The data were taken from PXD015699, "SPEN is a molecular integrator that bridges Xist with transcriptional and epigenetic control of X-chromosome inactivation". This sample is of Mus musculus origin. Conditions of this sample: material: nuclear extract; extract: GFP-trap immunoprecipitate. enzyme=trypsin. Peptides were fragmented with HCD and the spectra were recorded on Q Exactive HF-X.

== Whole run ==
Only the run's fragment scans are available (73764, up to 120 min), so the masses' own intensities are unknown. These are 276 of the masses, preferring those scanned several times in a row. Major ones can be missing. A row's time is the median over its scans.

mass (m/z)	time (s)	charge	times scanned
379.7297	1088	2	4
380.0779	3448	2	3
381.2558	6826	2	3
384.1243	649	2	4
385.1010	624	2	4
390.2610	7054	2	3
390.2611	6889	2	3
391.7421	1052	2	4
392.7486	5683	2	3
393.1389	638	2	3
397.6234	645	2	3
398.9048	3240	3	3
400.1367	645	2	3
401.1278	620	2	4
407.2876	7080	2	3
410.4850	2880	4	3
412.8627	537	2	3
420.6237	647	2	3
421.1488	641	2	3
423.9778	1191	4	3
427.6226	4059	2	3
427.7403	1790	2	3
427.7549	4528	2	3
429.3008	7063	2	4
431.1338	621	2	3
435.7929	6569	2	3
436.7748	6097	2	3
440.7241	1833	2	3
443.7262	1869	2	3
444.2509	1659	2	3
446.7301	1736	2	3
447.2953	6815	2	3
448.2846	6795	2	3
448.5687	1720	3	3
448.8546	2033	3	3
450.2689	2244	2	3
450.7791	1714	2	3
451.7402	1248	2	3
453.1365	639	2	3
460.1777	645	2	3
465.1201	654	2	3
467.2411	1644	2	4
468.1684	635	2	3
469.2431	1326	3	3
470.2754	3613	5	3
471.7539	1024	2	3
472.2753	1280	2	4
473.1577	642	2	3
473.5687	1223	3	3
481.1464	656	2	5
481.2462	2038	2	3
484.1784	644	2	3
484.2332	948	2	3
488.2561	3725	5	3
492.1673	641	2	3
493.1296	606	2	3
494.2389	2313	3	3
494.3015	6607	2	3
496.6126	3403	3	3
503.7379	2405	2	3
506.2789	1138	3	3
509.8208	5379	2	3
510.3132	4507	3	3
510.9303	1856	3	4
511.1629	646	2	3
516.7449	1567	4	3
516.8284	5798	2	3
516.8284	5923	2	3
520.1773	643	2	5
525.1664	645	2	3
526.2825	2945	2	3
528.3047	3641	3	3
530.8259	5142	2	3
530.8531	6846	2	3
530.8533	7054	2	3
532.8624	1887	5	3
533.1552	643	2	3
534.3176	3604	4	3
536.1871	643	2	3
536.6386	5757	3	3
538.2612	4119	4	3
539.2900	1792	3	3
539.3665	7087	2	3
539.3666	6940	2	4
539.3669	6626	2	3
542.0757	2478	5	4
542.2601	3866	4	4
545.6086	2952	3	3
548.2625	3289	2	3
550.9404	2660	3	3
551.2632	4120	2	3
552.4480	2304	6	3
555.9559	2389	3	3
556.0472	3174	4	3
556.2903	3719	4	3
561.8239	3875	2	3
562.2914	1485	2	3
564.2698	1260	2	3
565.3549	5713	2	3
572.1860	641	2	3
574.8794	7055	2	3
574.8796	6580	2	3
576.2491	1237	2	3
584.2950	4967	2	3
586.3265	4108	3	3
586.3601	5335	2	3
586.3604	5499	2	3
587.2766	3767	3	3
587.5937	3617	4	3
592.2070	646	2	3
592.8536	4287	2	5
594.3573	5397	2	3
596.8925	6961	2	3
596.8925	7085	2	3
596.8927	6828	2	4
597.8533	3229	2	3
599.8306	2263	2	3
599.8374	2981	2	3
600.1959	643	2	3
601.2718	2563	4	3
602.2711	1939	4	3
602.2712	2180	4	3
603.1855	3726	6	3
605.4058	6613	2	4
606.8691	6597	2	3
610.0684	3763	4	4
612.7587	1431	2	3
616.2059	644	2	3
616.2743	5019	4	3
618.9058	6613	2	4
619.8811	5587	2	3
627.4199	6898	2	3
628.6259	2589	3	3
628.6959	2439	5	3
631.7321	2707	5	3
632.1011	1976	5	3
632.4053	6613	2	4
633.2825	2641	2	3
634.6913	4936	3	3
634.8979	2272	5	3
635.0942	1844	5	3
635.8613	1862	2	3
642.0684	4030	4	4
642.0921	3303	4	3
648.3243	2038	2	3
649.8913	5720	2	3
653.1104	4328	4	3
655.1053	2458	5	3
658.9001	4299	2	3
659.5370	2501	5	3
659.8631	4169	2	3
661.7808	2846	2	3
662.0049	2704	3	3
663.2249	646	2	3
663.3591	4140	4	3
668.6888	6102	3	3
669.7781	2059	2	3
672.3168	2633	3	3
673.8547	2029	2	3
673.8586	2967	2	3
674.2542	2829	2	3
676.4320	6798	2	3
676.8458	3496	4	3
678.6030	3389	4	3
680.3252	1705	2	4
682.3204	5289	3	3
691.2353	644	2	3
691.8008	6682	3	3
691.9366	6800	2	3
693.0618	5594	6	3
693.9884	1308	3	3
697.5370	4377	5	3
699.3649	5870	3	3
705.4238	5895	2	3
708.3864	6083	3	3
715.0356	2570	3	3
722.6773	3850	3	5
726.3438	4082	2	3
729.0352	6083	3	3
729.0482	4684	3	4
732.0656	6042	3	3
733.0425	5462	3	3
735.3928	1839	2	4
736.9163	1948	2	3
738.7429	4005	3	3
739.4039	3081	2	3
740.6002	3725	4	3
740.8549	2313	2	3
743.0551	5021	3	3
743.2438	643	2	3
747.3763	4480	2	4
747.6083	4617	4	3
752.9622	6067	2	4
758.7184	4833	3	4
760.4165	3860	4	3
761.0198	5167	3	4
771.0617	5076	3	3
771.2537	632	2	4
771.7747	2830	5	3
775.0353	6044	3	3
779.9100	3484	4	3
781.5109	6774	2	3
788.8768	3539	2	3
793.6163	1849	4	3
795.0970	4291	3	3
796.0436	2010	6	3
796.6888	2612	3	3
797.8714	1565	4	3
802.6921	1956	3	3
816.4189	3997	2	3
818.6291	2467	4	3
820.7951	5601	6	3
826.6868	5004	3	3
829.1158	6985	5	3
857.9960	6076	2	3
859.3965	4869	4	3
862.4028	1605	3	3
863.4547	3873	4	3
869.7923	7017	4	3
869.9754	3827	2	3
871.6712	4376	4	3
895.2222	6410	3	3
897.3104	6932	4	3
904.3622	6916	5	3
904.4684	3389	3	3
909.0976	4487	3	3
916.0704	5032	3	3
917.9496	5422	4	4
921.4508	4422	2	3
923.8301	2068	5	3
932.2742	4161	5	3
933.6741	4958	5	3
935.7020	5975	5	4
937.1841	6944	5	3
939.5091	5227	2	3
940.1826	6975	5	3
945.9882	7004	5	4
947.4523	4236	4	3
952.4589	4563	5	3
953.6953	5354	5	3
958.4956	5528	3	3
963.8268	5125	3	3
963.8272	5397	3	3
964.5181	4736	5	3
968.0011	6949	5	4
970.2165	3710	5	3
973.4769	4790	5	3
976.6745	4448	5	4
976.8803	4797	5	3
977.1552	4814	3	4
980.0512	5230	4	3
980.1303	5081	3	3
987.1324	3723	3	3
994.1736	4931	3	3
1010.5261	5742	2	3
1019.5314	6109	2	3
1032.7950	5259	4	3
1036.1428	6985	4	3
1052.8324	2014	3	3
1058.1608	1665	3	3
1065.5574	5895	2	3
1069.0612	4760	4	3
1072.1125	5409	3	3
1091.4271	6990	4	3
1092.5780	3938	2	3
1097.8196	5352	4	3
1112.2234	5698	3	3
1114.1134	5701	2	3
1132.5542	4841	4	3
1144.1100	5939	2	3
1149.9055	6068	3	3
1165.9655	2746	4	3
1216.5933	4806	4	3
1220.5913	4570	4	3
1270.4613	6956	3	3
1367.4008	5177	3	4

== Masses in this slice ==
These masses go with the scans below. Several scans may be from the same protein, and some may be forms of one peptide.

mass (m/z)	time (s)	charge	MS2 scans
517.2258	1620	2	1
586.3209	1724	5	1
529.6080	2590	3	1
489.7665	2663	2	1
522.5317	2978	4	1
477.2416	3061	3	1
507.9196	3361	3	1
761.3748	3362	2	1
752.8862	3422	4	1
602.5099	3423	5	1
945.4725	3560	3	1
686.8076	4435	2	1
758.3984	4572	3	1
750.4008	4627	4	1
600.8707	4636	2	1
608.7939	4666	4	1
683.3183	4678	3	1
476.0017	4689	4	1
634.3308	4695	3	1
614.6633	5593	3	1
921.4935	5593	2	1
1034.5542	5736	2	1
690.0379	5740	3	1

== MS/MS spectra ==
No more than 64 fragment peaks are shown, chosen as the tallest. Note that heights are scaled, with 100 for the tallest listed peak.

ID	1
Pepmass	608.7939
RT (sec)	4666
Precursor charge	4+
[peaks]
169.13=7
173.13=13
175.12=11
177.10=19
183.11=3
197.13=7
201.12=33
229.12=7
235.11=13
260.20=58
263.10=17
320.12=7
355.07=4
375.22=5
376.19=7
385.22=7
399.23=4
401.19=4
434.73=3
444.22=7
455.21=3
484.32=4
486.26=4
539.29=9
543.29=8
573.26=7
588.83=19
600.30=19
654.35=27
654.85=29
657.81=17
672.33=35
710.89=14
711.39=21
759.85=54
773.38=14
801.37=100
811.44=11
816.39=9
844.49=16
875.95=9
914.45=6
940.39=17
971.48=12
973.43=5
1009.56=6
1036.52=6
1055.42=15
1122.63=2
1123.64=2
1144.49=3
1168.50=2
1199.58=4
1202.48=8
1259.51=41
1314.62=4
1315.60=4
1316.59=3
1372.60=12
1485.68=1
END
Leading candidate: DIRTGEELGFDYGDRFWDIK, 99%
Protein: Histone-lysine N-methyltransferase EHMT2 (Ehmt2, Q9Z148)
Annotation: 201.12 is a2 | 229.12 is b2 | 235.11 is int FD-CO | 260.20 is y2 | 263.10 is int FD | 320.12 is int GFD | 375.22 is y3 | 385.22 is b3 | 401.19 is b7++ | 444.22 is int RTGE | 543.29 is b5 | 600.30 is y9++ | 657.81 is y10++ | 672.33 is b6 | 759.85 is y12++ | 773.38 is a7 | 801.37 is b7 | 816.39 is y13++ | 914.45 is b8 | 971.48 is b9 | 1036.52 is y8 | 1199.58 is y9 | 1314.62 is y10

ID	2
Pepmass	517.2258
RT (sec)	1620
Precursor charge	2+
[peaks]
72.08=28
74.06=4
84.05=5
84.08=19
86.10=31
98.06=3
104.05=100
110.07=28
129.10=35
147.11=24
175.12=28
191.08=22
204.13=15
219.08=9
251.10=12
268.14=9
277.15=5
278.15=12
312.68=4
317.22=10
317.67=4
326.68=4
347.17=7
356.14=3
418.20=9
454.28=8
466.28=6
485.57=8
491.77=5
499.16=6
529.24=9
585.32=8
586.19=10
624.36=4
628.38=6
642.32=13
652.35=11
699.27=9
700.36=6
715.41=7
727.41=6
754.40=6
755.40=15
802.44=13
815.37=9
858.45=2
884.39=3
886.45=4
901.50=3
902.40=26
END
Leading candidate: MSDDMHLGK, 99%
Protein: Histone-lysine N-methyltransferase EHMT2 (Ehmt2, Q9Z148)
Annotation: 84.08 is imm. K-NH3 | 86.10 is imm. L/I | 104.05 is imm. M | 110.07 is imm. H | 129.10 is y1-H2O | 147.11 is y1 | 191.08 is a2 | 204.13 is y2 | 219.08 is b2 | 317.22 is y3 | 454.28 is y4 | 499.16 is int DDMH | 585.32 is y5 | 815.37 is y7 | 884.39 is y8-H2O | 902.40 is y8

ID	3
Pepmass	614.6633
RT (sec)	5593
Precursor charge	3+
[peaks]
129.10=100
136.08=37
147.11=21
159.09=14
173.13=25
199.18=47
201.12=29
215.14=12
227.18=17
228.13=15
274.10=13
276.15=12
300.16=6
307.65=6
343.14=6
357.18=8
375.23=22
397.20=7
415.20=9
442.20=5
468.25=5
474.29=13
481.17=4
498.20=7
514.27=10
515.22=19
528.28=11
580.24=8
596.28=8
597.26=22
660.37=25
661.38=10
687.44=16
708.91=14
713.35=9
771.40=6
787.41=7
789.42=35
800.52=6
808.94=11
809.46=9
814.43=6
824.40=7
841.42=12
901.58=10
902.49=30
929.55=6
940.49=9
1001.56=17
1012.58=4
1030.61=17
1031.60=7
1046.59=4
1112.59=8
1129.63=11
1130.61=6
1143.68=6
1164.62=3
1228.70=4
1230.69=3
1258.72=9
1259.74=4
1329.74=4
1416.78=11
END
Leading candidate: TANNNVVQVIEWVVEK, 99%
Protein: Mdm2-binding protein (Mtbp, Q8BJS8)
Annotation: 129.10 is y1-H2O | 147.11 is y1 | 159.09 is imm. W | 276.15 is y2 | 343.14 is int NNN | 375.23 is y3 | 415.20 is int EWV | 442.20 is int NNNV | 474.29 is y4 | 498.20 is b5-NH3 | 514.27 is int EWVV | 515.22 is b5 | 528.28 is int VIEW | 596.28 is b6-H2O | 597.26 is b6-NH3 | 660.37 is y5 | 713.35 is b7 | 771.40 is y6-H2O | 789.42 is y6 | 824.40 is b8-NH3 | 841.42 is b8 | 902.49 is y7 | 940.49 is b9 | 1001.56 is y8 | 1112.59 is y9-NH3 | 1129.63 is y9 | 1164.62 is b11-H2O | 1228.70 is y10

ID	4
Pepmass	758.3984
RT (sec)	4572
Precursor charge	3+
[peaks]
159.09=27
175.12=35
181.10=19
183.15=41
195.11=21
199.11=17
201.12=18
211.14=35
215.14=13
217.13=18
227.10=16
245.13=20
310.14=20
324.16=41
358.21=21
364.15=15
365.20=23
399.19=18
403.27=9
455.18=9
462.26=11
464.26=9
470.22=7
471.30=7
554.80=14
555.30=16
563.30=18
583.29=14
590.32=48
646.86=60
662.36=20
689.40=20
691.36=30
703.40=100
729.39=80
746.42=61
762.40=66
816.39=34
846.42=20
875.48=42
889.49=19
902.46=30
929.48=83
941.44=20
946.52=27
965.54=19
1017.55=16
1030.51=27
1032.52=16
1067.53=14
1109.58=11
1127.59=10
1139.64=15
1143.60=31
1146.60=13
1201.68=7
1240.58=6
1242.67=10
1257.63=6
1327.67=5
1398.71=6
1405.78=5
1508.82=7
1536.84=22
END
Leading candidate: FLGHFDVLPTEAALAQTDTVK, 99%
Protein: Mdm2-binding protein (Mtbp, Q8BJS8)
Annotation: 399.19 is int PTEA | 462.26 is y4 | 470.22 is int PTEAA | 563.30 is y5 | 691.36 is y6 | 729.39 is y14++ | 762.40 is y7 | 816.39 is b7 | 875.48 is y8 | 929.48 is b8 | 946.52 is y9 | 1017.55 is y10 | 1109.58 is b10-H2O | 1127.59 is b10 | 1146.60 is y11 | 1327.67 is b12 | 1398.71 is b13
Apparently also in the isolation window: FSEIPQRLHALLMPPEPIIINHVISVDPNDQKK (5+), giving 364.15 is b3 | 403.27 is y3 | 1030.51 is y9 | 1143.60 is y10 | 1242.67 is y11 | 1536.84 is b13

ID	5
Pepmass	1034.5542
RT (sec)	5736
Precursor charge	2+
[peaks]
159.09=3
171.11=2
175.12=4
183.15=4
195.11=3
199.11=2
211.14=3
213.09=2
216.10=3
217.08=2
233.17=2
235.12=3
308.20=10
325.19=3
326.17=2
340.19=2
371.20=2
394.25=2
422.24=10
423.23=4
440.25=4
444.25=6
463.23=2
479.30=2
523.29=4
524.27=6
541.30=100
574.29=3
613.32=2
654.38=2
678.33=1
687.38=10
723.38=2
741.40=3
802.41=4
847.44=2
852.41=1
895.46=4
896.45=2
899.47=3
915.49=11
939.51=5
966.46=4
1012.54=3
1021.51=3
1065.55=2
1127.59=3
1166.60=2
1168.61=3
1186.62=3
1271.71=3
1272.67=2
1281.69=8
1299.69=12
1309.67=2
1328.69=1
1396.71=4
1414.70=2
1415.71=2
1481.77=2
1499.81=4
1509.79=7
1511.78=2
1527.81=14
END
Leading candidate: LDPHPELLPDLSSLPPINT, 99%
Protein: Histone-lysine N-methyltransferase EHMT2 (Ehmt2, Q9Z148)
Annotation: 183.15 is int LP-CO | 195.11 is int PP | 211.14 is int LP | 213.09 is int DP | 216.10 is y2-H2O | 217.08 is y2-NH3 | 235.12 is int PH | 308.20 is int LPP | 325.19 is int PIN | 326.17 is b3 | 340.19 is int PEL | 422.24 is int PPIN | 444.25 is y4 | 463.23 is b4 | 523.29 is y5-H2O | 524.27 is y5-NH3 | 541.30 is y5 | 574.29 is int PHPEL | 613.32 is int PDLSSL | 654.38 is y6 | 687.38 is int PHPELL | 741.40 is y7 | 802.41 is b7 | 915.49 is b8 | 1012.54 is b9 | 1309.67 is b12-H2O | 1396.71 is b13-H2O | 1414.70 is b13 | 1415.71 is b13 M+1 | 1499.81 is a14 | 1509.79 is b14-H2O | 1527.81 is b14

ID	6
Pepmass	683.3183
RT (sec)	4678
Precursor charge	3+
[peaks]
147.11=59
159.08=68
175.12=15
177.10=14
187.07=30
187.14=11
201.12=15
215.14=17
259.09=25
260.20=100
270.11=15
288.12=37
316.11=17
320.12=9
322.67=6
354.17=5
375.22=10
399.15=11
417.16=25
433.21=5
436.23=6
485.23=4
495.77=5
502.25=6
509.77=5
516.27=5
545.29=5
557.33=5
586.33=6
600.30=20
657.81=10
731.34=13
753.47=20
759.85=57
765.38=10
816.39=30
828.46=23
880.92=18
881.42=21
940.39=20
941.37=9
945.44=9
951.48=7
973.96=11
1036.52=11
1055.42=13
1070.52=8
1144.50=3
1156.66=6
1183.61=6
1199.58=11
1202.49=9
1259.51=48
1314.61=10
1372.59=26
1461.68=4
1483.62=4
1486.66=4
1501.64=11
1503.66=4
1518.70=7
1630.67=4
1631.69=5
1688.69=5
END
Compared with scan 1, this peptide measures about 384.21 Da lighter. The peaks in common include that scan's y3, y8, y9, y9++, y10, y10++, y12++ and y13++. Shifted by that mass: scan 1's b5 to 159.08 (b2 here), b6 to 288.12 (b3 here), b7 to 417.16 (b4 here).
Leading candidate: TGEELGFDYGDRFWDIK, 99%
Protein: Histone-lysine N-methyltransferase EHMT2 (Ehmt2, Q9Z148)
Annotation: 147.11 is y1 | 159.08 is b2 | 187.07 is int GE | 259.09 is int EE | 260.20 is y2 | 270.11 is b3-H2O | 288.12 is b3 | 316.11 is int GEE | 320.12 is int GFD | 375.22 is y3 | 399.15 is b4-H2O | 417.16 is b4 | 433.21 is int LGFD | 600.30 is y9++ | 657.81 is y10++ | 731.34 is y11++ | 759.85 is y12++ | 816.39 is y13++ | 880.92 is y14++ | 881.42 is y14++ M+1 | 945.44 is y15++ | 973.96 is y16++ | 1036.52 is y8 | 1199.58 is y9 | 1314.61 is y10 | 1461.68 is y11 | 1518.70 is y12

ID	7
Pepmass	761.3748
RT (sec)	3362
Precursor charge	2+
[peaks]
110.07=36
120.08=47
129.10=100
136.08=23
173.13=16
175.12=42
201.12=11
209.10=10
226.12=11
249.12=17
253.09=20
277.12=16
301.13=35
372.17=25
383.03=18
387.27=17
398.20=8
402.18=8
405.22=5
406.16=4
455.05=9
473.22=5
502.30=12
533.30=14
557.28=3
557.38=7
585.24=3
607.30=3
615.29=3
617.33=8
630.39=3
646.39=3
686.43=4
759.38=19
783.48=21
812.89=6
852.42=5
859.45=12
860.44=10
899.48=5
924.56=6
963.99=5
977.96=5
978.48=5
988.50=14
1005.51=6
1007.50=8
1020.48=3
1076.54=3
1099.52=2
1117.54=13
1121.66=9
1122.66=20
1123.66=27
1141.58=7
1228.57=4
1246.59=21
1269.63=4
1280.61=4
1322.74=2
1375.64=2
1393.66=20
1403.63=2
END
Leading candidate: KFEEEELDDVLR, 99%
Protein: Probable JmjC domain-containing histone demethylation protein 2C (Jmjd1c, Q69ZK6)
Annotation: 120.08 is imm. F | 175.12 is y1 | 387.27 is y3 | 405.22 is b3 | 406.16 is int FEE | 502.30 is y4 | 615.29 is y10-NH3++ | 617.33 is y5 | 859.45 is y7 | 988.50 is y8 | 1099.52 is y9-H2O | 1117.54 is y9 | 1228.57 is y10-H2O | 1246.59 is y10 | 1375.64 is y11-H2O | 1393.66 is y11

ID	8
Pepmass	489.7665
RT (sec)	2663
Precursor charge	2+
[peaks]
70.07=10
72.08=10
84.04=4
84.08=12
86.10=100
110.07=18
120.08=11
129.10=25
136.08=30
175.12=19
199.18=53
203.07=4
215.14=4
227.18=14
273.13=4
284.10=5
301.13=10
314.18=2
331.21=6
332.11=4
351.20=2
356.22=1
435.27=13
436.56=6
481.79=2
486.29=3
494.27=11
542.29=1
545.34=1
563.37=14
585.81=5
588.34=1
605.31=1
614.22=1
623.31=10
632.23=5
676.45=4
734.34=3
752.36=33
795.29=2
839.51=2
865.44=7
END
Leading candidate: LLEEYGVR, 99%
Protein: Probable JmjC domain-containing histone demethylation protein 2C (Jmjd1c, Q69ZK6)
Annotation: 72.08 is imm. V | 84.04 is imm. E-H2O | 86.10 is imm. L/I | 136.08 is imm. Y | 175.12 is y1 | 199.18 is a2 | 227.18 is b2 | 314.18 is y3-NH3 | 331.21 is y3 | 356.22 is b3 | 494.27 is y4 | 605.31 is y5-H2O | 623.31 is y5 | 734.34 is y6-H2O | 752.36 is y6 | 865.44 is y7

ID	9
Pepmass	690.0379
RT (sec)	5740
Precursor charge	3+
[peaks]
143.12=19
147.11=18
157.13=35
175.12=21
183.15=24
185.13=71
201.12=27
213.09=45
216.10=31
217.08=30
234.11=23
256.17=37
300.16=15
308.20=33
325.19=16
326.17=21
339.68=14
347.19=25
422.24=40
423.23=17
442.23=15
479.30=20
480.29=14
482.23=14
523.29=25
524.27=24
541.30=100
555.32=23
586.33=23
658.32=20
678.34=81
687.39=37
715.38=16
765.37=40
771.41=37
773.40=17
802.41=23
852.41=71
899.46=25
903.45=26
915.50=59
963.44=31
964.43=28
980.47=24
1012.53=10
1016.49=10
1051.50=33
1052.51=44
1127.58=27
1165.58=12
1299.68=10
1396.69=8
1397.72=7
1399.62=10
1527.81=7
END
The same neutral mass as scan 5, in a different charge state and at about the same time. Shared peaks include scan 5's b3, b7, b8, b9, b14 and y5.
Leading candidate: LDPHPELLPDLSSLPPINT, 90%
Protein: Histone-lysine N-methyltransferase EHMT2 (Ehmt2, Q9Z148)
Annotation: 201.12 is a2 | 216.10 is y2-H2O | 217.08 is y2-NH3 | 234.11 is y2 | 308.20 is int LPP | 325.19 is int PIN | 326.17 is b3 | 347.19 is y3 | 422.24 is int PPIN | 523.29 is y5-H2O | 524.27 is y5-NH3 | 541.30 is y5 | 687.39 is int PHPELL | 802.41 is b7 | 915.50 is b8 | 1012.53 is b9 | 1127.58 is b10 | 1396.69 is b13-H2O | 1527.81 is b14
Apparently also in the isolation window: IAAVEALCMLAQSSPSFAEK (3+), giving 147.11 is y1 | 185.13 is b2 | 256.17 is b3 | 555.32 is b6 | 678.34 is y6 | 771.41 is b8 | 852.41 is y8 | 980.47 is y9 | 1051.50 is y10

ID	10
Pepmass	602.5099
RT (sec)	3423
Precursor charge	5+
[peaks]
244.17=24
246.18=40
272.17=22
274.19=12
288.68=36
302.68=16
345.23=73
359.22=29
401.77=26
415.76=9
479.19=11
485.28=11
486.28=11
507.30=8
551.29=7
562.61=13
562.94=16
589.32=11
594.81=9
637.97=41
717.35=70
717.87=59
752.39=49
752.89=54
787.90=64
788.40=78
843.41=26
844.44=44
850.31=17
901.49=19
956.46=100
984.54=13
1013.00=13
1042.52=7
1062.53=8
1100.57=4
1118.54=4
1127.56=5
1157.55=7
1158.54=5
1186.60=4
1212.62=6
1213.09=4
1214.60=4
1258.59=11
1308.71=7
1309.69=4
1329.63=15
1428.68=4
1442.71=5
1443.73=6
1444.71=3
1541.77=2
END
Leading candidate: ISKEQGLEVLPEHDPIRDQSWYVNR, 90%
Protein: Probable JmjC domain-containing histone demethylation protein 2C (Jmjd1c, Q69ZK6)
Annotation: 479.19 is int PEHD | 551.29 is y4 | 562.61 is y13+++ | 562.94 is y13+++ M+1 | 637.97 is y15+++ | 752.89 is parent++++ | 788.40 is b14++ | 843.41 is y13++ | 956.46 is y15++ | 984.54 is b9 | 1013.00 is y16++ | 1062.53 is y17++ | 1118.54 is y18-NH3++

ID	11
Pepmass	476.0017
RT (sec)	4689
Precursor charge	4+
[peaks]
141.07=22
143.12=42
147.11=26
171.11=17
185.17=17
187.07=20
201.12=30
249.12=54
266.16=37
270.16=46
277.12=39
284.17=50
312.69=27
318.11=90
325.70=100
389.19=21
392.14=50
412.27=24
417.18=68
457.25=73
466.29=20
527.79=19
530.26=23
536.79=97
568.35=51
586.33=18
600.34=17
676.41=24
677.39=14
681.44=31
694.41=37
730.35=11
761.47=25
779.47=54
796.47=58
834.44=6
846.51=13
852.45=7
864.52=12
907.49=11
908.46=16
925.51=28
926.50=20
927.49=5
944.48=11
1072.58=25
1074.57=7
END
Leading candidate: ADMVIEAVFEDLGVKHK, 99%
Protein: Trifunctional enzyme subunit alpha, mitochondrial (Hadha, Q8BMS1)
Annotation: 143.12 is int AV-CO | 147.11 is y1 | 171.11 is int AV | 187.07 is b2 | 249.12 is int FE-CO | 266.16 is y7+++ | 277.12 is int FE | 284.17 is y2 | 318.11 is b3 | 389.19 is a4 | 392.14 is int FED | 412.27 is y3 | 417.18 is b4 | 527.79 is y9-H2O++ | 530.26 is b5 | 536.79 is y9++ | 568.35 is y5 | 681.44 is y6 | 730.35 is b7 | 796.47 is y7 | 907.49 is y8-H2O | 925.51 is y8 | 1072.58 is y9

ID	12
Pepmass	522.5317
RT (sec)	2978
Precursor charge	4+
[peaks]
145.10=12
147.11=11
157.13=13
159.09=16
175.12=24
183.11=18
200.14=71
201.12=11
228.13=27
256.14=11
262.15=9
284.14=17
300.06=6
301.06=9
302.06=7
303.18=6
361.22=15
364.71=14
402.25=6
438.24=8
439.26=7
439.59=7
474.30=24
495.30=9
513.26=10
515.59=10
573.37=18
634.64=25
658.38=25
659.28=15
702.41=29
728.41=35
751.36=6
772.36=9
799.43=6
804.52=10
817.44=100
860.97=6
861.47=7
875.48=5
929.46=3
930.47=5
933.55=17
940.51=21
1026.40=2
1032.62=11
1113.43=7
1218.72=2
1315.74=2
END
Leading candidate: TAGHYELPWVEKYRPLK, 99%
Protein: Replication factor C subunit 2 (Rfc2, Q9WUK4)
Annotation: 145.10 is a2 | 147.11 is y1 | 159.09 is imm. W | 439.26 is y10+++ | 658.38 is y10++ | 659.28 is b6 | 772.36 is b7 | 804.52 is y6 | 860.97 is y13++ | 861.47 is y13++ M+1 | 933.55 is y7 | 1032.62 is y8 | 1315.74 is y10

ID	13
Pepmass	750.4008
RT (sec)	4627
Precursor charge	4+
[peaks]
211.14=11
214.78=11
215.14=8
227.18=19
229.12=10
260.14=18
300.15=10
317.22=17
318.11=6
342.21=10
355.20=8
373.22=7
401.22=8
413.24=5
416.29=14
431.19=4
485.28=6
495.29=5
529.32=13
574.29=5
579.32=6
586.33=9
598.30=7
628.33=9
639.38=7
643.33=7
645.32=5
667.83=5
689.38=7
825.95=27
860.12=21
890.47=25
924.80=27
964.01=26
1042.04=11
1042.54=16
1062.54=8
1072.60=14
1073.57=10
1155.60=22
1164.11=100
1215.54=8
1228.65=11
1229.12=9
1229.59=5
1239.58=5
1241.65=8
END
Leading candidate: LIDAMKPFGVFEDEEELNHRLVVLGK, 90%
Protein: Poly(A) polymerase gamma (Papolg, Q6PCL9)
Annotation: 227.18 is b2 | 229.12 is int ID | 260.14 is int MK | 300.15 is int IDA | 317.22 is y3 | 342.21 is b3 | 373.22 is int KPF | 401.22 is int PFGV | 413.24 is b4 | 416.29 is y4 | 639.38 is y11++ | 825.95 is y14++ | 890.47 is y15++ | 924.80 is y24+++ | 964.01 is y16++ | 1042.04 is y18++ | 1042.54 is y18++ M+1 | 1072.60 is b10 | 1155.60 is y20-NH3++ | 1164.11 is y20++

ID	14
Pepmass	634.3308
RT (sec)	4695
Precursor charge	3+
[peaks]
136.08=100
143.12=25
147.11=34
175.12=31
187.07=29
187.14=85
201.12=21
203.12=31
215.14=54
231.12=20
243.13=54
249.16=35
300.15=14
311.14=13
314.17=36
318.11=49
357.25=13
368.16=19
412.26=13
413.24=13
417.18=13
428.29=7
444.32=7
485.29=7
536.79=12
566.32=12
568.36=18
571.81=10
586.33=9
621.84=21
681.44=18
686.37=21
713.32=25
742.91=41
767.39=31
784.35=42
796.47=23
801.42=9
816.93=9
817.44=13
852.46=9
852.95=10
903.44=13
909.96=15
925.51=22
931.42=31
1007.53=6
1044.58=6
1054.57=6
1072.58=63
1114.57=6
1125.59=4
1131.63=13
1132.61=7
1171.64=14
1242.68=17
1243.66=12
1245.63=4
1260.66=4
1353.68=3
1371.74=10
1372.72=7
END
The same neutral mass as scan 11, at another charge and at about the same time. Shared peaks include that scan's y1, y3, y5, y6, y7, y8, y9 and y9++.
Leading candidate: ADMVIEAVFEDLGVKHK, 99%
Protein: Trifunctional enzyme subunit alpha, mitochondrial (Hadha, Q8BMS1)
Annotation: 147.11 is y1 | 187.07 is b2 | 300.15 is int EAV | 314.17 is int IEA | 318.11 is b3 | 412.26 is y3 | 413.24 is int VIEA | 417.18 is b4 | 536.79 is y9++ | 568.36 is y5 | 586.33 is y10++ | 621.84 is y11++ | 681.44 is y6 | 686.37 is y12++ | 742.91 is y13++ | 796.47 is y7 | 925.51 is y8 | 1054.57 is y9-H2O | 1072.58 is y9 | 1171.64 is y10 | 1242.68 is y11 | 1371.74 is y12

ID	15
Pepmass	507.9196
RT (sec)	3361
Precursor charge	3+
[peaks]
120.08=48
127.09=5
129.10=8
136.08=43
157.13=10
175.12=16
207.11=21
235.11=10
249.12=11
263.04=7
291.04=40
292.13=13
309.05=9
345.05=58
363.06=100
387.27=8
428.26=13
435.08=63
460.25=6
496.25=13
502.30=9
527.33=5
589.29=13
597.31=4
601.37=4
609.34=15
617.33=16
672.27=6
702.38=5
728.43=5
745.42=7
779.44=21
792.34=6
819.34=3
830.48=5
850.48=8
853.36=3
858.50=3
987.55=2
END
The same neutral mass as scan 7, at another charge and at about the same time. Shared peaks include scan 7's y1, y3, y4 and y5.
Leading candidate: KFEEEELDDVLR, 90%
Protein: Probable JmjC domain-containing histone demethylation protein 2C (Jmjd1c, Q69ZK6)
Annotation: 120.08 is imm. F | 175.12 is y1 | 387.27 is y3 | 502.30 is y4 | 617.33 is y5 | 792.34 is b6
Apparently also in the isolation window: YAGLLFSSR (2+), giving 235.11 is b2 | 292.13 is b3 | 496.25 is y4 | 609.34 is y5 | 779.44 is y7 | 850.48 is y8

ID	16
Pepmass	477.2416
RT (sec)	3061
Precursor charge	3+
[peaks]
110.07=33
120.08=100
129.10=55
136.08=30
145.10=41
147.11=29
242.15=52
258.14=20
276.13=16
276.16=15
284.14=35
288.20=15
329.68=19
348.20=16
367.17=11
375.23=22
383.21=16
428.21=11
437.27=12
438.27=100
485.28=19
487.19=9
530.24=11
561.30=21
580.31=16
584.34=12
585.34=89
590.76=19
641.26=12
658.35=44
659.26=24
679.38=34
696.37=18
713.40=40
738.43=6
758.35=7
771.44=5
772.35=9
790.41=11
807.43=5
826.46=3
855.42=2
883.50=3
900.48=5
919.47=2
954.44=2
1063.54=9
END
Compared with scan 12, this peptide measures about 657.39 Da lighter. Shared peaks include scan 12's y1. Shifted by that mass, divided by the ion's charge: that scan's y7 to 276.16 (y2 here), y8 to 375.23 (y3 here), y10 to 658.35 (y5 here), y10++ to 329.68 (y5++ here).
Leading candidate: TAGHYELPWVEK, 99%
Protein: Replication factor C subunit 2 (Rfc2, Q9WUK4)
Annotation: 110.07 is imm. H | 129.10 is y1-H2O | 136.08 is imm. Y | 145.10 is a2 | 147.11 is y1 | 258.14 is y2-H2O | 276.16 is y2 | 329.68 is y5++ | 367.17 is b4 | 375.23 is y3 | 383.21 is int PWV | 487.19 is int GHYE | 530.24 is b5 | 561.30 is y4 | 641.26 is b6-H2O | 658.35 is y5 | 771.44 is y6 | 900.48 is y7 | 1063.54 is y8

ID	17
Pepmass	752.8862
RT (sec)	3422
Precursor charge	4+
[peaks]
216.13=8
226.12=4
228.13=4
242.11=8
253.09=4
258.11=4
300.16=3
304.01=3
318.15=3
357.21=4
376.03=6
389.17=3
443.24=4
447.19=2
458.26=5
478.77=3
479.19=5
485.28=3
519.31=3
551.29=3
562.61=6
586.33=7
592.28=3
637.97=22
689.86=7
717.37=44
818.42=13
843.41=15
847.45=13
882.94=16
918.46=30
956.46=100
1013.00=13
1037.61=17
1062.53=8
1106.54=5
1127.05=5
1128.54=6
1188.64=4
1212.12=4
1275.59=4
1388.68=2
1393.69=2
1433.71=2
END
Same neutral mass as scan 10, in a different charge state and at about the same time. The peaks in common include scan 10's y4, y13++, y13+++, y15++, y15+++, y16++ and y17++.
Leading candidate: ISKEQGLEVLPEHDPIRDQSWYVNR, 90%
Protein: Probable JmjC domain-containing histone demethylation protein 2C (Jmjd1c, Q69ZK6)
Annotation: 216.13 is int SK | 253.09 is int HD | 258.11 is int EQ | 300.16 is int GLE | 443.24 is b8++ | 458.26 is b4 | 479.19 is int PEHD | 551.29 is y4 | 562.61 is y13+++ | 637.97 is y15+++ | 717.37 is y11++ | 843.41 is y13++ | 956.46 is y15++ | 1013.00 is y16++ | 1062.53 is y17++ | 1127.05 is y18++ | 1212.12 is y20++

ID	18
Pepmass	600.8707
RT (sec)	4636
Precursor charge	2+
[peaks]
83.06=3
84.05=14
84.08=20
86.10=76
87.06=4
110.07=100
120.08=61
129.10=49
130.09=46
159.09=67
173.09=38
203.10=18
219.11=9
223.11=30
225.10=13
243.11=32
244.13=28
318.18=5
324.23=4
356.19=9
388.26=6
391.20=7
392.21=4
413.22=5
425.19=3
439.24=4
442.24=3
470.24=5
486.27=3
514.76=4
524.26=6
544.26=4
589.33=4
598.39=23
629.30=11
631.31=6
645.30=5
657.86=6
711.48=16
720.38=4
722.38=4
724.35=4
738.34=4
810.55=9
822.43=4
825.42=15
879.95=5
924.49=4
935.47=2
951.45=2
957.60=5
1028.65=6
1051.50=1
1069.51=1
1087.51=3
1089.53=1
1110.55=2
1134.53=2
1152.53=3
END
Leading candidate: TAAFVLPILQK, 99%
Protein: Probable ATP-dependent RNA helicase DDX49 (Ddx49, Q4FZF3)
Annotation: 84.05 is imm. Q-NH3 | 84.08 is imm. K-NH3 | 86.10 is imm. L/I | 120.08 is imm. F | 129.10 is y1-H2O | 130.09 is y1-NH3 | 173.09 is b2 | 244.13 is b3 | 318.18 is int AFV | 324.23 is int LPI | 388.26 is y3 | 391.20 is b4 | 598.39 is y5 | 711.48 is y6 | 810.55 is y7 | 957.60 is y8 | 1028.65 is y9
Apparently also in the isolation window: TTFDKLETDTHWVPVSWLHS (4+), giving 203.10 is b2 | 243.11 is y2 | 356.19 is y3 | 629.30 is y5 | 825.42 is y7 | 924.49 is y8 | 1051.50 is b9

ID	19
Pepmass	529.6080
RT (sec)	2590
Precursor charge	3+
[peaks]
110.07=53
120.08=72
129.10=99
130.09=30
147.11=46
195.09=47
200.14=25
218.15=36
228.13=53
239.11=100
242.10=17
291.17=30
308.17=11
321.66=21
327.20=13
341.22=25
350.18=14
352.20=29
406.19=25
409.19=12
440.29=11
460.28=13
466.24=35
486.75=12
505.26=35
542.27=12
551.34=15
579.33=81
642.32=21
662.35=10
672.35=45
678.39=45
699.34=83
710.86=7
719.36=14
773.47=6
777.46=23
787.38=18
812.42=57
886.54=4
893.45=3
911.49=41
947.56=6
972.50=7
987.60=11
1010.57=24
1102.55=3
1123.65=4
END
Leading candidate: QMILEGKDPDLEAK, 90%
Protein: Probable ATP-dependent RNA helicase DDX49 (Ddx49, Q4FZF3)
Annotation: 129.10 is y1-H2O | 130.09 is y1-NH3 | 147.11 is y1 | 200.14 is y2-H2O | 218.15 is y2 | 242.10 is b2-H2O | 460.28 is y4 | 486.75 is y9++ | 542.27 is y10-H2O++ | 672.35 is y6 | 787.38 is y7 | 972.50 is y9

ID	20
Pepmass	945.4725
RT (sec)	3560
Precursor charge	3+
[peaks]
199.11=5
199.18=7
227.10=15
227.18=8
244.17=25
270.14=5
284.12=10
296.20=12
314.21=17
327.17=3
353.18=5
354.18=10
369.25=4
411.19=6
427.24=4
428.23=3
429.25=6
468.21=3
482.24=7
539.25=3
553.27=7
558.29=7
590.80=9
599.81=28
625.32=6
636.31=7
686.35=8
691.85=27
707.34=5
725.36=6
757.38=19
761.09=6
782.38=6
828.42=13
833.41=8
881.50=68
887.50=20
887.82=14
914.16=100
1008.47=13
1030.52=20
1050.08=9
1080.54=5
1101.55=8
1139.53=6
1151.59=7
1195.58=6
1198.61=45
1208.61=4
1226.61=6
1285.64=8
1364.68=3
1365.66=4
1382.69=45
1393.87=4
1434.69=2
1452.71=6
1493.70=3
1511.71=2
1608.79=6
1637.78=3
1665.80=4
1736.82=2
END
Leading candidate: LLSMPGAQGAATAGPEPSPATTAAQEGQPK, 99%
Protein: Histone-lysine N-methyltransferase EHMT2 (Ehmt2, Q9Z148)
Annotation: 199.11 is int PE-CO | 199.18 is a2 | 227.10 is int PE | 227.18 is b2 | 244.17 is y2 | 270.14 is int PAT | 284.12 is int GPE | 296.20 is b3-H2O | 314.21 is b3 | 327.17 is int TAGP | 353.18 is int PSPA | 354.18 is int PGAQ | 427.24 is b4-H2O | 429.25 is y4 | 482.24 is int PGAQGA | 558.29 is y5 | 590.80 is y12-H2O++ | 599.81 is y12++ | 686.35 is y6 | 691.85 is y14++ | 757.38 is y7 | 828.42 is y8 | 833.41 is y17++ | 1030.52 is y10 | 1080.54 is b12-H2O | 1101.55 is y11 | 1151.59 is b13-H2O | 1195.58 is y26++ | 1198.61 is y12 | 1208.61 is b14-H2O | 1285.64 is y13 | 1364.68 is y14-H2O | 1365.66 is y14-NH3 | 1382.69 is y14 | 1434.69 is b16-H2O | 1452.71 is b16 | 1608.79 is y16 | 1665.80 is y17

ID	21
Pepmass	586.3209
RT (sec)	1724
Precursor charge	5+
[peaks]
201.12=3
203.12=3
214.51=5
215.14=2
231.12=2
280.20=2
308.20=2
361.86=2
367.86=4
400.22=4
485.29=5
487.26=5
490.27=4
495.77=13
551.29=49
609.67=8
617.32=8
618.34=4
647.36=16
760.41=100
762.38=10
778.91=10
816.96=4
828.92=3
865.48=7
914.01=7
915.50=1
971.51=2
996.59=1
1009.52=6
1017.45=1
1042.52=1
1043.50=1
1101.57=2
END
Leading candidate: K(me3)TMSKPSNGQPPIPEKRPPEVQHFR, 35%
Protein: Histone-lysine N-methyltransferase EHMT2 (Ehmt2, Q9Z148), if the peptide is right
Annotation: 308.20 is int PPI | 367.86 is b10+++ | 400.22 is b11+++ | 487.26 is b9++ | 490.27 is b4 | 551.29 is b10++ | 609.67 is y15+++ | 647.36 is y10++ | 760.41 is y12++ | 816.96 is y13++ | 865.48 is y14++ | 914.01 is y15++ | 1009.52 is y8 | 1101.57 is b10

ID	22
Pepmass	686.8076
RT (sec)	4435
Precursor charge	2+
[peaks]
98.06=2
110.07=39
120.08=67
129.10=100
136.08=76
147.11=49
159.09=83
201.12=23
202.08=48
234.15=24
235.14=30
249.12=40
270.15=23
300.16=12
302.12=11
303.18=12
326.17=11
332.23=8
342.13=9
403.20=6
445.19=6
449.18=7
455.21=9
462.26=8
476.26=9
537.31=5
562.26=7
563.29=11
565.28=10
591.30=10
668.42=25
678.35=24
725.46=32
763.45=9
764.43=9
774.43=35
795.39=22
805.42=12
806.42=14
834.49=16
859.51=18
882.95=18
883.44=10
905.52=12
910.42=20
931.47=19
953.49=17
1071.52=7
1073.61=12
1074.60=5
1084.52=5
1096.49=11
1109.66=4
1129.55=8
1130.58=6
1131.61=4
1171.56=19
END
Leading candidate: EFWDGFEEVSK, 99%
Protein: Probable JmjC domain-containing histone demethylation protein 2C (Jmjd1c, Q69ZK6)
Annotation: 120.08 is imm. F | 129.10 is y1-H2O | 147.11 is y1 | 159.09 is imm. W | 234.15 is y2 | 249.12 is a2 | 445.19 is b3-H2O | 462.26 is y4 | 591.30 is y5 | 795.39 is y7 | 910.42 is y8 | 1096.49 is y9

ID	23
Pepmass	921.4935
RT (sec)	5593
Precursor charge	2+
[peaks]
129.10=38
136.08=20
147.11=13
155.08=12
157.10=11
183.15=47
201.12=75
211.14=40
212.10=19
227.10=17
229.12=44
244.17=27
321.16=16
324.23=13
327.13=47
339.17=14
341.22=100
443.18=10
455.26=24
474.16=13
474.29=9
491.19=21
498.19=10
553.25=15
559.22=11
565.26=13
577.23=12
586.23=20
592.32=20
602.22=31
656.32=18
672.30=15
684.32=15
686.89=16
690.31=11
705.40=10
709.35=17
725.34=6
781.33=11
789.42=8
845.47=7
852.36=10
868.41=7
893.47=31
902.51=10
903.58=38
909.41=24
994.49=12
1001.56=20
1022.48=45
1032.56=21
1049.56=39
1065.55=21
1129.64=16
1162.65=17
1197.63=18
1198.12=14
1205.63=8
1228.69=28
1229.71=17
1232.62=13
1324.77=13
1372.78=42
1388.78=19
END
Same neutral mass as scan 3, in a different charge state and at about the same time. The peaks in common include that scan's y1, y4, y6, y7, y8, y9 and y10.
Leading candidate: TANNNVVQVIEWVVEK, 90%
Protein: Mdm2-binding protein (Mtbp, Q8BJS8)
Annotation: 129.10 is y1-H2O | 147.11 is y1 | 155.08 is b2-H2O | 474.29 is y4 | 498.19 is b5-NH3 | 789.42 is y6 | 902.51 is y7 | 1001.56 is y8 | 1129.64 is y9 | 1228.69 is y10

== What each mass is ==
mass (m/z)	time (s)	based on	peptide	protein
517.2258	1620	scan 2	MSDDMHLGK	Ehmt2
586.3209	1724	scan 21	K(me3)TMSKPSNGQPPIPEKRPPEVQHFR (only a guess)	Ehmt2, if the peptide is right
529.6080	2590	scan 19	QMILEGKDPDLEAK	Ddx49
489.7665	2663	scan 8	LLEEYGVR	Jmjd1c
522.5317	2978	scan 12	TAGHYELPWVEKYRPLK	Rfc2
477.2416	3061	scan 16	TAGHYELPWVEK	Rfc2
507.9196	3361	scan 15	KFEEEELDDVLR	Jmjd1c
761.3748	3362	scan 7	KFEEEELDDVLR	Jmjd1c
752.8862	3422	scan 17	ISKEQGLEVLPEHDPIRDQSWYVNR	Jmjd1c
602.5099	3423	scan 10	ISKEQGLEVLPEHDPIRDQSWYVNR	Jmjd1c
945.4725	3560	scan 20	LLSMPGAQGAATAGPEPSPATTAAQEGQPK	Ehmt2
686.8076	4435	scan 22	EFWDGFEEVSK	Jmjd1c
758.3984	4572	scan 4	FLGHFDVLPTEAALAQTDTVK	Mtbp
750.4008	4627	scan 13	LIDAMKPFGVFEDEEELNHRLVVLGK	Papolg
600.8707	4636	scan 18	TAAFVLPILQK	Ddx49
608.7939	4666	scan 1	DIRTGEELGFDYGDRFWDIK	Ehmt2
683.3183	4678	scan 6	TGEELGFDYGDRFWDIK	Ehmt2
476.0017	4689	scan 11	ADMVIEAVFEDLGVKHK	Hadha
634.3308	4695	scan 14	ADMVIEAVFEDLGVKHK	Hadha
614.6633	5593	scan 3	TANNNVVQVIEWVVEK	Mtbp
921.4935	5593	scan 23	TANNNVVQVIEWVVEK	Mtbp
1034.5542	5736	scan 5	LDPHPELLPDLSSLPPINT	Ehmt2
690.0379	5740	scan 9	LDPHPELLPDLSSLPPINT	Ehmt2

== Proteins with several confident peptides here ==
- Scans 1, 2, 5, 6, 9 and 20: 5 peptides of Histone-lysine N-methyltransferase EHMT2 (Ehmt2, Q9Z148). These scans cover residues 204-233, 264-272, 1196-1215 and 1245-1263 of its 1263 residues. Scan 21 may belong here too.
- Scans 3, 4 and 23: 2 peptides of Mdm2-binding protein (Mtbp, Q8BJS8). These scans cover residues 504-524 and 875-890 of its 894 residues.
- Scans 7, 8, 10, 15, 17 and 22: 4 peptides of Probable JmjC domain-containing histone demethylation protein 2C (Jmjd1c, Q69ZK6). These scans cover residues 2047-2057, 2176-2187, 2219-2243 and 2249-2256 of its 2350 residues.
- Scans 12 and 16: 2 peptides of Replication factor C subunit 2 (Rfc2, Q9WUK4). These scans cover residues 25-41 of its 349 residues.
- Scans 18 and 19: 2 peptides of Probable ATP-dependent RNA helicase DDX49 (Ddx49, Q4FZF3). These scans cover residues 53-63 and 415-428 of its 480 residues.